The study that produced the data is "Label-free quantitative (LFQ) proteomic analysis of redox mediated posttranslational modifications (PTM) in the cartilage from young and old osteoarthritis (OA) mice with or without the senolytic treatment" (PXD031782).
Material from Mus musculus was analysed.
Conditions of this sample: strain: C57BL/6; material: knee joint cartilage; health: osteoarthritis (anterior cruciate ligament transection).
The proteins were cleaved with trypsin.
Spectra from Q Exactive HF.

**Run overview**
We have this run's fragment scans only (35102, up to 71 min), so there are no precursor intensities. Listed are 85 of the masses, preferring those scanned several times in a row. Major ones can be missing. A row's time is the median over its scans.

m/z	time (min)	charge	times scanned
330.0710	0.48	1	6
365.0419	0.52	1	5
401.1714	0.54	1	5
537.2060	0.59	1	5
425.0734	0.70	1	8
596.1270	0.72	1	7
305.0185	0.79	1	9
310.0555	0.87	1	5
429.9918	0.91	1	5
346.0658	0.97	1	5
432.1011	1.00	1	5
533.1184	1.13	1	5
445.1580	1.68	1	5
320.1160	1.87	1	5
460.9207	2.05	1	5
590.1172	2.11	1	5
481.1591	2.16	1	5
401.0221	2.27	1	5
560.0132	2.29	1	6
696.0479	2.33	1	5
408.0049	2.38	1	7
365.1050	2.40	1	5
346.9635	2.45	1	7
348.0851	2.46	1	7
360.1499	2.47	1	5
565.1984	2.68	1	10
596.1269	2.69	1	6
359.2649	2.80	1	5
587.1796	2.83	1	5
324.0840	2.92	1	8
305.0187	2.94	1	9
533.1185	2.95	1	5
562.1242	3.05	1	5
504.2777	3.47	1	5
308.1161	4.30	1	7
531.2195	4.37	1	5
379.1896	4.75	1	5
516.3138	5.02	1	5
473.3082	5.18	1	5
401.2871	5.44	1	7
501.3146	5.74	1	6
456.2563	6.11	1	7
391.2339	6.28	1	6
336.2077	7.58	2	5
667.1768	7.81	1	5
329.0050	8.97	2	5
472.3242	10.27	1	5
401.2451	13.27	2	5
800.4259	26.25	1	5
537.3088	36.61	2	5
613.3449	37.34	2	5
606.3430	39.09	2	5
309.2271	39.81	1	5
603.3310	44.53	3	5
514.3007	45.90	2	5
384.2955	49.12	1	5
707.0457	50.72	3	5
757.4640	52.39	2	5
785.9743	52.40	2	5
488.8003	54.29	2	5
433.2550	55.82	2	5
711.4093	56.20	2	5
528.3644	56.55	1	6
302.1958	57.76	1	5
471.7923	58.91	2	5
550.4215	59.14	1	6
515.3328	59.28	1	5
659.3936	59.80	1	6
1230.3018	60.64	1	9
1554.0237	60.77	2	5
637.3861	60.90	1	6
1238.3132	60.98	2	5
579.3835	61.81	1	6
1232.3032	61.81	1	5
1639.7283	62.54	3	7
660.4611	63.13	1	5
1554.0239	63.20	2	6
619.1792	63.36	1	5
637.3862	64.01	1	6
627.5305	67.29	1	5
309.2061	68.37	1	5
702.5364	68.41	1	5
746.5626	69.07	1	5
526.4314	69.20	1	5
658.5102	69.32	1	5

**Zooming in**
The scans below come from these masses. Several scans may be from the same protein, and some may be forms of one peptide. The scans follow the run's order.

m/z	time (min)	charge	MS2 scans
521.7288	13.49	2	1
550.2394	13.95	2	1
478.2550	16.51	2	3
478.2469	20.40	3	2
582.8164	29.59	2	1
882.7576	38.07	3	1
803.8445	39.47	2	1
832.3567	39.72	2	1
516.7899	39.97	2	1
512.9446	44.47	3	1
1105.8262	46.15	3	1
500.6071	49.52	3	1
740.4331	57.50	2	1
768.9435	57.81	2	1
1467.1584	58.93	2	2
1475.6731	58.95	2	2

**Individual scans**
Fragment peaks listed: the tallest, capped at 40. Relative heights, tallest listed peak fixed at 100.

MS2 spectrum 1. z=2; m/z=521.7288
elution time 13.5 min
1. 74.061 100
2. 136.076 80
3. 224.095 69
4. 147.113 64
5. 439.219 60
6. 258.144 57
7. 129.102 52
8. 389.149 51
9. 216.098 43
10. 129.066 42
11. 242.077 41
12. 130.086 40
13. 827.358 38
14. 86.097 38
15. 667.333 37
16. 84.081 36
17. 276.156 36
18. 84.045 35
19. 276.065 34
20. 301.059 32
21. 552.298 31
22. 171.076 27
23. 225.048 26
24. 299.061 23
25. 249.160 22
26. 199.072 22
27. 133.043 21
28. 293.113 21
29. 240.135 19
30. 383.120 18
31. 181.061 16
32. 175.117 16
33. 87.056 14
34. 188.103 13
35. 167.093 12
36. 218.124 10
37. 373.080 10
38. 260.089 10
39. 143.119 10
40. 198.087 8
First choice: TNC[Carbamidomethyl]DLYEK [0.99]
Identified fragments: a1 = 74.061; Y immonium = 136.076; y1 = 147.113; y3 = 439.219; y2-H2O = 258.144; y1-H2O = 129.102; C[Carbamidomethyl]DL internal = 389.149; b2 = 216.098; y1-NH3 = 130.086; y6 = 827.358; L/I immonium = 86.097; y5 = 667.333; K-NH3 immonium = 84.081; y2 = 276.156; E-H2O immonium = 84.045; C[Carbamidomethyl]D internal = 276.065; y4 = 552.298; b2-NH3 = 199.072; C(cam) immonium = 133.043; YE internal = 293.113; N immonium = 87.056; a2 = 188.103; b2-H2O = 198.087

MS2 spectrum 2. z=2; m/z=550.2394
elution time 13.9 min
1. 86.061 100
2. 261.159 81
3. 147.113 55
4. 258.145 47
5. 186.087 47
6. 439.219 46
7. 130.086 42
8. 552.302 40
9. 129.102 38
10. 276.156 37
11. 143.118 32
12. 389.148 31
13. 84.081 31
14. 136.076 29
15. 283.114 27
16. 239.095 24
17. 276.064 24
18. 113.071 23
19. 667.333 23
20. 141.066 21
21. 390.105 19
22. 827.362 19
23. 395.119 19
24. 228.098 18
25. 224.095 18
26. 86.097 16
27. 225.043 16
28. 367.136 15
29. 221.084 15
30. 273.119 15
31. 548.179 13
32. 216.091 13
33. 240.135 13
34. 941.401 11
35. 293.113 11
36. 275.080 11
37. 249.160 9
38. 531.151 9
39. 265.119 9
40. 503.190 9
Against scan 1, this peptide measures about 57.02 Da heavier. The peaks in common include that scan's y1, y2, y3, y4, y5 and y6. Shifted by that mass: scan 1's b2 to 273.119.
First choice: [Carbamidomethyl]-TNC[Carbamidomethyl]DLYEK [0.90]
Identified fragments: y1 = 147.113; y2-H2O = 258.145; y3 = 439.219; y1-NH3 = 130.086; y4 = 552.302; y1-H2O = 129.102; y2 = 276.156; C[Carbamidomethyl]DL internal = 389.148; K-NH3 immonium = 84.081; Y immonium = 136.076; y5 = 667.333; NC[Carbamidomethyl]D internal = 390.105; y6 = 827.362; L/I immonium = 86.097; b2 = 273.119; b4 = 548.179; y7 = 941.401; b4-NH3 = 531.151; NC[Carbamidomethyl]DL internal = 503.190

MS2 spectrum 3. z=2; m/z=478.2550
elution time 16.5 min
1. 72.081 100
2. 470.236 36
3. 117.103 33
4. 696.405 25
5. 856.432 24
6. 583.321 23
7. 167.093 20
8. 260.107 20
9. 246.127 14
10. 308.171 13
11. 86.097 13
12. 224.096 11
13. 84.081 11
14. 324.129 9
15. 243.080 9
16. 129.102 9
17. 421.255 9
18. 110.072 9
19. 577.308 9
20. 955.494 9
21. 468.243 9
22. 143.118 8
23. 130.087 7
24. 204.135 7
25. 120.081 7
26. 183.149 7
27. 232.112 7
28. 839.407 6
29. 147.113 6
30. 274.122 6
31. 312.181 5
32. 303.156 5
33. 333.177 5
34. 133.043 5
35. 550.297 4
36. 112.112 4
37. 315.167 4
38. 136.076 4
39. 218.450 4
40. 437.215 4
First choice: VC[Carbamidomethyl]LLHE[Carbamidomethyl]K [0.70] / VC[Carbamidomethyl]LLH[Carbamidomethyl]EK [0.05]
Identified fragments, taking the likeliest candidate: V immonium = 72.081; y3 = 470.236; y5 = 696.405; y6 = 856.432; y4 = 583.321; b2 = 260.107; C[Carbamidomethyl]L-CO internal = 246.127; L/I immonium = 86.097; K-NH3 immonium = 84.081; HE[Carbamidomethyl] internal = 324.129; y1-H2O = 129.102; H immonium = 110.072; y1-NH3 = 130.087; a2 = 232.112; y6-NH3 = 839.407; y1 = 147.113; C[Carbamidomethyl]L internal = 274.122; y2 = 333.177; C(cam) immonium = 133.043; LLHE[Carbamidomethyl] internal = 550.297; y2-H2O = 315.167; LHE[Carbamidomethyl] internal = 437.215

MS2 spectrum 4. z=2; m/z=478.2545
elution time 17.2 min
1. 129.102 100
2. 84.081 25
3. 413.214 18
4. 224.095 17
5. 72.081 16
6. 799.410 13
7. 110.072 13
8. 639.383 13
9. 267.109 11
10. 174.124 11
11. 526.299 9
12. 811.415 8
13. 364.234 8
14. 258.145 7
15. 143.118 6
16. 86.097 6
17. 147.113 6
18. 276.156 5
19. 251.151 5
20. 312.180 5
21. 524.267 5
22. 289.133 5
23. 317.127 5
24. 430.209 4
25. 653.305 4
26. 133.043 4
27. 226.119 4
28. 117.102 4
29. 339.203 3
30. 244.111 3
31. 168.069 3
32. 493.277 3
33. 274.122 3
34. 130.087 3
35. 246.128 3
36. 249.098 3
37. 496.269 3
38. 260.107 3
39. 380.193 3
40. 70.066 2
First choice: [Carbamidomethyl]-VC[Carbamidomethyl]LLHEK [0.90]
Identified fragments: a1 = 129.102; K-NH3 immonium = 84.081; y3 = 413.214; V immonium = 72.081; y6 = 799.410; H immonium = 110.072; y5 = 639.383; HE internal = 267.109; y4 = 526.299; LLH internal = 364.234; y2-H2O = 258.145; L/I immonium = 86.097; y1 = 147.113; y2 = 276.156; LH internal = 251.151; C[Carbamidomethyl]LLH internal = 524.267; a2 = 289.133; b2 = 317.127; b3 = 430.209; C(cam) immonium = 133.043; LLHE internal = 493.277; C[Carbamidomethyl]L internal = 274.122; y1-NH3 = 130.087; C[Carbamidomethyl]L-CO internal = 246.128; HE-H2O internal = 249.098; LHE internal = 380.193

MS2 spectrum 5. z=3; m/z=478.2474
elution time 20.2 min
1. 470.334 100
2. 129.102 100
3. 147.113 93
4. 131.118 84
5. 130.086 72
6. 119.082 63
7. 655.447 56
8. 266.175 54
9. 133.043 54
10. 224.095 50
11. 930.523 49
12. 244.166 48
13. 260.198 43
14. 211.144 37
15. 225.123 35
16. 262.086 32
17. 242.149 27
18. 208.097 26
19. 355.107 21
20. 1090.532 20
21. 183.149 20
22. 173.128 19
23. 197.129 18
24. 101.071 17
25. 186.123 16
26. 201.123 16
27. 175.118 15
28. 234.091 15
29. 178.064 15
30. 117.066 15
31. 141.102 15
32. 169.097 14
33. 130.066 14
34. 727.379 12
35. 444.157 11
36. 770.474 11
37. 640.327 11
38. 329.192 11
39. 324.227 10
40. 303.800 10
First choice: LQTC[Carbamidomethyl]C[Carbamidomethyl]DK[Carbamidomethyl]PLLK [0.65] / LQTC[Carbamidomethyl]C[Carbamidomethyl]D[Carbamidomethyl]KPLLK [0.05]
Identified fragments, taking the likeliest candidate: y4 = 470.334; y1-H2O = 129.102; y1 = 147.113; y1-NH3 = 130.086; y5 = 655.447; C(cam) immonium = 133.043; y7 = 930.523; y2 = 260.198; b2-NH3 = 225.123; b2 = 242.149; y8 = 1090.532; Q immonium = 101.071; y6 = 770.474; PLL internal = 324.227

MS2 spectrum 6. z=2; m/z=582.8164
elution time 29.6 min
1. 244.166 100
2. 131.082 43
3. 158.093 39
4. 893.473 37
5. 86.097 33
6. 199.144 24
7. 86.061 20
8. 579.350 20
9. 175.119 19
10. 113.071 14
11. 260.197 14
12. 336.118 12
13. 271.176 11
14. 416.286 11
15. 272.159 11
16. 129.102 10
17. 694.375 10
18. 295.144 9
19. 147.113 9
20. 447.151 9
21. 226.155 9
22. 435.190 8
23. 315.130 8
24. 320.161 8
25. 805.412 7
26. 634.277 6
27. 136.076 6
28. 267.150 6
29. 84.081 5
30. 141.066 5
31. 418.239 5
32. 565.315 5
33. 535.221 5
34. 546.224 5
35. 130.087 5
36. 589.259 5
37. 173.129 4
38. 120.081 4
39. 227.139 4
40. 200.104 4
First choice: [Carbamidomethyl]-TIAQDYGVLK [0.70]
Identified fragments: a2 = 244.166; a1 = 131.082; y8 = 893.473; L/I immonium = 86.097; y5 = 579.350; y2 = 260.197; DYG internal = 336.118; y4 = 416.286; b2 = 272.159; y1-H2O = 129.102; y6 = 694.375; y1 = 147.113; DYGV internal = 435.190; AQD internal = 315.130; YGV internal = 320.161; y7-NH3 = 805.412; Y immonium = 136.076; K-NH3 immonium = 84.081; y1-NH3 = 130.087; AQ internal = 200.104

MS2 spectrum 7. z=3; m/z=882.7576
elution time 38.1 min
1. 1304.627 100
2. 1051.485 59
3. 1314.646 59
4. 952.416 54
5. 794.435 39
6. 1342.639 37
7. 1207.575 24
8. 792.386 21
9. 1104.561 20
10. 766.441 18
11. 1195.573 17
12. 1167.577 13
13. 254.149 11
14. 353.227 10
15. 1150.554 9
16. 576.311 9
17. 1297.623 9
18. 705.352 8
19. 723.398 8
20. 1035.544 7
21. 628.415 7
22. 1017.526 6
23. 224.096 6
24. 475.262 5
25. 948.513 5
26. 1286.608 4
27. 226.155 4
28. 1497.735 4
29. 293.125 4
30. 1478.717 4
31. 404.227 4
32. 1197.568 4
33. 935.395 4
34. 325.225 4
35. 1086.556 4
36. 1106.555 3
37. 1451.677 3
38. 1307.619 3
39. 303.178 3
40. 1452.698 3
First choice: RPVPLC[Carbamidomethyl]APGSC[Carbamidomethyl]FPGVVC[Carbamidomethyl]SETATGAR [0.99]
Identified fragments: y13 = 1304.627; y10 = 1051.485; a12 = 1314.646; y9 = 952.416; b7 = 794.435; b12 = 1342.639; y12 = 1207.575; y8 = 792.386; a7 = 766.441; b11 = 1195.573; a11 = 1167.577; PGV internal = 254.149; b3 = 353.227; y11 = 1150.554; y6 = 576.311; y7 = 705.352; b6 = 723.398; b10 = 1035.544; b10-H2O = 1017.526; y5 = 475.262; b9 = 948.513; y13-H2O = 1286.608; b14-H2O = 1478.717; y4 = 404.227; y9-NH3 = 935.395; y3 = 303.178

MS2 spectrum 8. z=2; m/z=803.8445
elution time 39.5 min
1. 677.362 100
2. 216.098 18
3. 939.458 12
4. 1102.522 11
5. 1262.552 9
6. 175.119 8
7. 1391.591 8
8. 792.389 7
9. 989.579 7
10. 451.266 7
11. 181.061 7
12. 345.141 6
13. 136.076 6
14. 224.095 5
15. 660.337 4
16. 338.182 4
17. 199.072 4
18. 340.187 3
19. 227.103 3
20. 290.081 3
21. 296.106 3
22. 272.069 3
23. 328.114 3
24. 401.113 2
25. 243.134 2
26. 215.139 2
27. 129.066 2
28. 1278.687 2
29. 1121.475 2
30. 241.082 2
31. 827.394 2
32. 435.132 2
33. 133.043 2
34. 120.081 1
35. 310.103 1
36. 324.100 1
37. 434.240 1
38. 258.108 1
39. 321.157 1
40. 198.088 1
First choice: SQEC[Carbamidomethyl]YFDPELYR [0.99]
Identified fragments: y5 = 677.362; b2 = 216.098; y7 = 939.458; y8 = 1102.522; y9 = 1262.552; y1 = 175.119; y10 = 1391.591; y6 = 792.389; y3 = 451.266; b3 = 345.141; Y immonium = 136.076; y5-NH3 = 660.337; y2 = 338.182; b2-NH3 = 199.072; PEL internal = 340.187; PE internal = 227.103; EC[Carbamidomethyl] internal = 290.081; C[Carbamidomethyl]Y-CO internal = 296.106; EC[Carbamidomethyl]-H2O internal = 272.069; b3-NH3 = 328.114; EL internal = 243.134; EL-CO internal = 215.139; C(cam) immonium = 133.043; F immonium = 120.081; C[Carbamidomethyl]Y internal = 324.100; y3-NH3 = 434.240; QE internal = 258.108; y2-NH3 = 321.157; b2-H2O = 198.088

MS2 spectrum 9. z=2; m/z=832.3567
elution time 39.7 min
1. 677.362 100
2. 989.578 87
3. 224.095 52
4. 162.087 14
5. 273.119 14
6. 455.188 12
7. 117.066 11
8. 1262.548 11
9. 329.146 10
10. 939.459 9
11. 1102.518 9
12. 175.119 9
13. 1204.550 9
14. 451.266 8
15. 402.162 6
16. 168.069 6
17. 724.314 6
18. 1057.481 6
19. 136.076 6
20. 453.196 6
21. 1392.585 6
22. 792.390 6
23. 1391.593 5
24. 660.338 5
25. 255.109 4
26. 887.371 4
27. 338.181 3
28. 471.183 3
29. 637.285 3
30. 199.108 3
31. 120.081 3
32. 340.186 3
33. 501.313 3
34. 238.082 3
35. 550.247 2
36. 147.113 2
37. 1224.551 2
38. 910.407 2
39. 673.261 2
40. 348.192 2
Relative to scan 8, the neutral mass is about 57.02 Da heavier. Recurring here: scan 8's y2, y3, y5, y6, y7, y8, y9 and y10. Shifted by that mass: that scan's b2 to 273.119, b3 to 402.162.
First choice: [Carbamidomethyl]-SQEC[Carbamidomethyl]YFDPELYR [0.75]
Identified fragments: y5 = 677.362; b2 = 273.119; a1 = 117.066; y9 = 1262.548; y7 = 939.459; y8 = 1102.518; y1 = 175.119; y3 = 451.266; b3 = 402.162; Y immonium = 136.076; y10 iso1 = 1392.585; y6 = 792.390; y10 = 1391.593; y5-NH3 = 660.338; b2-H2O = 255.109; y2 = 338.181; F immonium = 120.081; PEL internal = 340.186

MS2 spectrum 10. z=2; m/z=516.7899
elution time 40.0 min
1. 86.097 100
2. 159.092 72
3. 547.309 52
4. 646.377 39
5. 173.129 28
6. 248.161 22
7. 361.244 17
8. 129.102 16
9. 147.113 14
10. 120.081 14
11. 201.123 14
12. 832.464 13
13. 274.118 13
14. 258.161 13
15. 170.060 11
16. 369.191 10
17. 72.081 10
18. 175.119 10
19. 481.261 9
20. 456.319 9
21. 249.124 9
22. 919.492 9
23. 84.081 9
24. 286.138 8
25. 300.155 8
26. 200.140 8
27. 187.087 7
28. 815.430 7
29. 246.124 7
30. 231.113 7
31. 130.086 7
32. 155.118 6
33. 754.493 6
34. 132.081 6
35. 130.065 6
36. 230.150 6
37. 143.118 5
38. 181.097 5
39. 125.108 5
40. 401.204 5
First choice: LSWVGELTK [0.99]
Identified fragments: L/I immonium = 86.097; W immonium = 159.092; y5 = 547.309; y6 = 646.377; a2 = 173.129; y2 = 248.161; y3 = 361.244; y1-H2O = 129.102; y1 = 147.113; b2 = 201.123; y7 = 832.464; SW internal = 274.118; b3-H2O = 369.191; V immonium = 72.081; y8 = 919.492; K-NH3 immonium = 84.081; VGE internal = 286.138; GEL internal = 300.155; y7-NH3 = 815.430; SW-CO internal = 246.124; y1-NH3 = 130.086; y2-H2O = 230.150; GELT internal = 401.204

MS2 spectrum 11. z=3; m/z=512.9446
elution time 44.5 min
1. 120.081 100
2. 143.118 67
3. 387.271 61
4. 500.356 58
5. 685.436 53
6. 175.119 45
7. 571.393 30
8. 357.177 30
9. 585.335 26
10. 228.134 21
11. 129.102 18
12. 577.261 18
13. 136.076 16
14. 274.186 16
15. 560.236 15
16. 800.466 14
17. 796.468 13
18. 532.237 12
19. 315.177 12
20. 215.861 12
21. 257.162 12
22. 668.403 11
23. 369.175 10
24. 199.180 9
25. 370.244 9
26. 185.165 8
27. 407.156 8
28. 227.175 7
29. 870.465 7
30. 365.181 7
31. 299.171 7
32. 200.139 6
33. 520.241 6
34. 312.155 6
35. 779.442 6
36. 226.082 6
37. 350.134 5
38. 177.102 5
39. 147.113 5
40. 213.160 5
First choice: [Carbamidomethyl]-LGEYGFQNAILVR [0.60] / [Carbamidomethyl]-LGEYGFQNALIVR [0.15]
Identified fragments, taking the likeliest candidate: F immonium = 120.081; a1 = 143.118; y3 = 387.271; y4 = 500.356; y6 = 685.436; y1 = 175.119; y5 = 571.393; b3 = 357.177; b2 = 228.134; b5 = 577.261; Y immonium = 136.076; y2 = 274.186; y7-NH3 = 796.468; y2-NH3 = 257.162; y6-NH3 = 668.403; IL-CO internal = 199.180; y3-NH3 = 370.244; LV-CO internal = 185.165; GEYG internal = 407.156; IL internal = 227.175; NAI internal = 299.171; a2 = 200.139; b4 = 520.241; GEY internal = 350.134; LV internal = 213.160

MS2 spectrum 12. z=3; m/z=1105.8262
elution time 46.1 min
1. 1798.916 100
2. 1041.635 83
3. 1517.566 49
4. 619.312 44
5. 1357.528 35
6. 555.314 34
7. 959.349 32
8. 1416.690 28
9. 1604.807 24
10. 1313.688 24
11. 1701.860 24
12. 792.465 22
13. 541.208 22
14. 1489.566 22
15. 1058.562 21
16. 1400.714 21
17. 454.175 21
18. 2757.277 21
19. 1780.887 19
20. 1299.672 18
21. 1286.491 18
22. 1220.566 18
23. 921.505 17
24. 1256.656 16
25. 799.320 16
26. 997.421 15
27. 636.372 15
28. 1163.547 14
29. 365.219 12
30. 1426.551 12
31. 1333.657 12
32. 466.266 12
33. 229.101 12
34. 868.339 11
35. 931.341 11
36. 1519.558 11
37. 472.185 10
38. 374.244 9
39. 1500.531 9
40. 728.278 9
First choice: C[Pyro-carbamidomethyl]INTSPGFHC[Carbamidomethyl]EAC[Carbamidomethyl]PPGFSGPTHEGVGLTFAK [0.70]
Identified fragments: y18 = 1798.916; b13 = 1517.566; b12 = 1357.528; y16 = 1604.807; y13 = 1313.688; y17 = 1701.860; y8 = 792.465; b5-H2O = 541.208; a13 = 1489.566; y10 = 1058.562; y14 = 1400.714; b4-H2O = 454.175; y26 = 2757.277; y18-H2O = 1780.887; b11 = 1286.491; y9 = 921.505; y12 = 1256.656; b9 = 997.421; y6 = 636.372; y3 = 365.219; y4 = 466.266; a2 = 229.101; b4 = 472.185; b13-NH3 = 1500.531; PGFHC[Carbamidomethyl]E internal = 728.278

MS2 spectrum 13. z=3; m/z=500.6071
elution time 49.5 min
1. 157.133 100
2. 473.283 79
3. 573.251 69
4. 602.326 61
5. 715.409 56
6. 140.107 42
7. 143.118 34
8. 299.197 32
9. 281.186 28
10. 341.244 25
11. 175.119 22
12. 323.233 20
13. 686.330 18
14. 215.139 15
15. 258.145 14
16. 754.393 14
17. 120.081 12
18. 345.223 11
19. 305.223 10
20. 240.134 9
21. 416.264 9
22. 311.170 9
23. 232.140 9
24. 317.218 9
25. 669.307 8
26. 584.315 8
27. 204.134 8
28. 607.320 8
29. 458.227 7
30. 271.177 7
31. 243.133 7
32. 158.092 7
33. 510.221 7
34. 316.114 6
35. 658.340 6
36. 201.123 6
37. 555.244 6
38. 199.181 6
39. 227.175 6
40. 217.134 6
First choice: [Carbamidomethyl]-LSAEDLVLEGAGLR [0.70]
Identified fragments: y5 = 473.283; b5 = 573.251; y6 = 602.326; y7 = 715.409; a1 = 143.118; y1 = 175.119; b6 = 686.330; LE-CO internal = 215.139; b2 = 258.145; y3 = 345.223; b2-H2O = 240.134; y4 = 416.264; b3-H2O = 311.170; y6-H2O = 584.315; b4 = 458.227; y2-NH3 = 271.177; LE internal = 243.133; y1-NH3 = 158.092; AED internal = 316.114; a6 = 658.340; b5-H2O = 555.244

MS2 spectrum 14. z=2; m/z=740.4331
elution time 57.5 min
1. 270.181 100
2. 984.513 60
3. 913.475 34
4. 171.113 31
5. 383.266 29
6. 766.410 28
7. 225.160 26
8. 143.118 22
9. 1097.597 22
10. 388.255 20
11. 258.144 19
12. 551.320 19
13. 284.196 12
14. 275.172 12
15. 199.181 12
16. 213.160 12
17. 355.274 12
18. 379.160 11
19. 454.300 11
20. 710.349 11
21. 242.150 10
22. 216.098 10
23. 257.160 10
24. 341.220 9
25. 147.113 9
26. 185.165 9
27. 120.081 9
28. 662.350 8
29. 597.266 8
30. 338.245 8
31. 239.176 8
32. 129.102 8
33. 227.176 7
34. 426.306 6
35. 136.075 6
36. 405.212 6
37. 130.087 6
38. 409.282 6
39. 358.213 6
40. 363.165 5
First choice: GLVLIAFSQYLQK [0.99]
Identified fragments: b3 = 270.181; y8 = 984.513; y7 = 913.475; b2 = 171.113; b4 = 383.266; y6 = 766.410; a2 = 143.118; y9 = 1097.597; y3 = 388.255; y2-NH3 = 258.144; y4 = 551.320; y2 = 275.172; LI-CO internal = 199.181; LV internal = 213.160; SQY internal = 379.160; LQ internal = 242.150; SQ internal = 216.098; y2-H2O = 257.160; y1 = 147.113; LV-CO internal = 185.165; F immonium = 120.081; y5-NH3 = 662.350; y1-H2O = 129.102; LI internal = 227.176; Y immonium = 136.075; QYL internal = 405.212; y1-NH3 = 130.087; FSQ internal = 363.165

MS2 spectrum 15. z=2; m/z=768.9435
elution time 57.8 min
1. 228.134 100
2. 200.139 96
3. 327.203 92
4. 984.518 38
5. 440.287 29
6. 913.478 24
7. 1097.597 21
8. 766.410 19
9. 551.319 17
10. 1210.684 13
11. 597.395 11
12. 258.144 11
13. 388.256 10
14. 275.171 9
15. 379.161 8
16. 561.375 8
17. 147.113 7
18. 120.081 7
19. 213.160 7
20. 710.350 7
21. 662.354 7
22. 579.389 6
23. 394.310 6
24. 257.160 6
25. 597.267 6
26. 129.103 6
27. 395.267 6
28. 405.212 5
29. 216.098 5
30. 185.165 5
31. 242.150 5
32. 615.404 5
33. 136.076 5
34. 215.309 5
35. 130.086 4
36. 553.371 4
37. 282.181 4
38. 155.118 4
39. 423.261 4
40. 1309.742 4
Against scan 14, the neutral mass is about 57.02 Da heavier. The peaks in common include scan 14's y1, y2, y3, y4, y6, y7, y8 and y9. Shifted by that mass: scan 14's b2 to 228.134, b3 to 327.203, b4 to 440.287.
First choice: [Carbamidomethyl]-GLVLIAFSQYLQK [0.70]
Identified fragments: b2 = 228.134; a2 = 200.139; b3 = 327.203; y8 = 984.518; b4 = 440.287; y7 = 913.478; y9 = 1097.597; y6 = 766.410; y4 = 551.319; y10 = 1210.684; y2-NH3 = 258.144; y3 = 388.256; y2 = 275.171; SQY internal = 379.161; y1 = 147.113; F immonium = 120.081; LV internal = 213.160; y5-NH3 = 662.354; y2-H2O = 257.160; y1-H2O = 129.103; QYL internal = 405.212; SQ internal = 216.098; LV-CO internal = 185.165; LQ internal = 242.150; Y immonium = 136.076; y1-NH3 = 130.086; b5 = 553.371; y11 = 1309.742

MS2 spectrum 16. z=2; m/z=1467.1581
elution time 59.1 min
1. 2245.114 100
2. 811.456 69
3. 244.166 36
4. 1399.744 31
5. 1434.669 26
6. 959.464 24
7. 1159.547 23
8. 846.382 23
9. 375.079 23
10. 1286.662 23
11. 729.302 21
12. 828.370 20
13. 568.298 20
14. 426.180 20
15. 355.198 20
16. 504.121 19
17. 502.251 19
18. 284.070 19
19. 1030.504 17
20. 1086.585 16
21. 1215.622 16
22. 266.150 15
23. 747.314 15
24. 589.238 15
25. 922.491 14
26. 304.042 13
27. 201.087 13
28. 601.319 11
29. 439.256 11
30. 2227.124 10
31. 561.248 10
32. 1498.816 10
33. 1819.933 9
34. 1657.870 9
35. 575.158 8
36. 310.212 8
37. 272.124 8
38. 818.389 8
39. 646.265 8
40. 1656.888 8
First choice: C[Pyro-carbamidomethyl]C[Carbamidomethyl]AEANPPAC[Carbamidomethyl]YGTVLAEFQPLVEEPK [0.90]
Identified fragments: y20 = 2245.114; y7 = 811.456; y2 = 244.166; y12 = 1399.744; b3 = 375.079; y11 = 1286.662; PLVEE internal = 568.298; PPAC[Carbamidomethyl] internal = 426.180; y3-H2O = 355.198; b4 = 504.121; y4 = 502.251; y9 = 1086.585; y10 = 1215.622; PPA internal = 266.150; y8-NH3 = 922.491; b2 = 304.042; AE internal = 201.087; y5 = 601.319; PLVE internal = 439.256; y20-H2O = 2227.124; y13 = 1498.816; y16 = 1819.933; b5 = 575.158; PLV internal = 310.212; AEA internal = 272.124; PPAC[Carbamidomethyl]YG internal = 646.265; y15 = 1656.888

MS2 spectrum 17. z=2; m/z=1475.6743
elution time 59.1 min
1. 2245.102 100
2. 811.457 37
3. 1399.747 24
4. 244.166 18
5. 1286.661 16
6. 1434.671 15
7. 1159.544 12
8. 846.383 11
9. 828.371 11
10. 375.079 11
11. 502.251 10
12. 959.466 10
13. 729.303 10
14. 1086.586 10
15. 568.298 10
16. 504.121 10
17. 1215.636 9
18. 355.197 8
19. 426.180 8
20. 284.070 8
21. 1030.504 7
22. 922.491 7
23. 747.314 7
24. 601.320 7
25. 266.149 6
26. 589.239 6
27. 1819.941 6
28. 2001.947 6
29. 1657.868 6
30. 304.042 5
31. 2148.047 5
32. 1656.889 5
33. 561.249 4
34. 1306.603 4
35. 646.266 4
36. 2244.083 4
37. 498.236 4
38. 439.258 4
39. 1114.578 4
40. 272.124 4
Compared with scan 16, this peptide measures about 17.03 Da heavier. The peaks in common include scan 16's y7, y9, y10, y11, y12, y15, y16 and y20.
First choice: C[Carbamidomethyl]C[Carbamidomethyl]AEANPPAC[Carbamidomethyl]YGTVLAEFQPLVEEPK [0.90]
Identified fragments: y20 = 2245.102; y7 = 811.457; y12 = 1399.747; y2 = 244.166; y11 = 1286.661; y4 = 502.251; y9 = 1086.586; PLVEE internal = 568.298; y10 = 1215.636; y3-H2O = 355.197; PPAC[Carbamidomethyl] internal = 426.180; y8-NH3 = 922.491; y5 = 601.320; PPA internal = 266.149; y16 = 1819.941; y19 = 2148.047; y15 = 1656.889; PPAC[Carbamidomethyl]YG internal = 646.266; PLVE internal = 439.258; AEA internal = 272.124

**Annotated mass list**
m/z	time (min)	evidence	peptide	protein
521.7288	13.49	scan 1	TNC[Carbamidomethyl]DLYEK	Alb
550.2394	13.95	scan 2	[Carbamidomethyl]-TNC[Carbamidomethyl]DLYEK	Alb
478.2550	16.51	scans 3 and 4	[Carbamidomethyl]-VC[Carbamidomethyl]LLHEK	Alb
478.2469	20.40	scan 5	LQTC[Carbamidomethyl]C[Carbamidomethyl]DK[Carbamidomethyl]PLLK (uncertain)	Alb, if the peptide is right
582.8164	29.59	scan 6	[Carbamidomethyl]-TIAQDYGVLK (uncertain)	Prdx1, if the peptide is right
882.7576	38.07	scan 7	RPVPLC[Carbamidomethyl]APGSC[Carbamidomethyl]FPGVVC[Carbamidomethyl]SETATGAR	Comp
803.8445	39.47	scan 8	SQEC[Carbamidomethyl]YFDPELYR	Lamc1
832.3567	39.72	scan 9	[Carbamidomethyl]-SQEC[Carbamidomethyl]YFDPELYR (uncertain)	Lamc1, if the peptide is right
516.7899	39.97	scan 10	LSWVGELTK	Psma3
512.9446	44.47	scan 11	[Carbamidomethyl]-LGEYGFQNAILVR (uncertain)	Alb, if the peptide is right
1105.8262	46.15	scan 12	C[Pyro-carbamidomethyl]INTSPGFHC[Carbamidomethyl]EAC[Carbamidomethyl]PPGFSGPTHEGVGLTFAK (uncertain)	Comp, if the peptide is right
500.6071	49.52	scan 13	[Carbamidomethyl]-LSAEDLVLEGAGLR (uncertain)	Lamc1, if the peptide is right
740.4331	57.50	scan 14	GLVLIAFSQYLQK	Alb
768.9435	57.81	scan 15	[Carbamidomethyl]-GLVLIAFSQYLQK (uncertain)	Alb, if the peptide is right
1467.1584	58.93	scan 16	C[Pyro-carbamidomethyl]C[Carbamidomethyl]AEANPPAC[Carbamidomethyl]YGTVLAEFQPLVEEPK	Alb
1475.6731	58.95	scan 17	C[Carbamidomethyl]C[Carbamidomethyl]AEANPPAC[Carbamidomethyl]YGTVLAEFQPLVEEPK	Alb

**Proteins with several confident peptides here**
- Scans 1, 2, 4, 14, 16 and 17: 4 peptides of Albumin (Alb, P07724). These scans cover residues 45-57, 384-409, 414-421 and 484-490 of its 608 residues. Scans 3, 5, 11 and 15 may belong here too.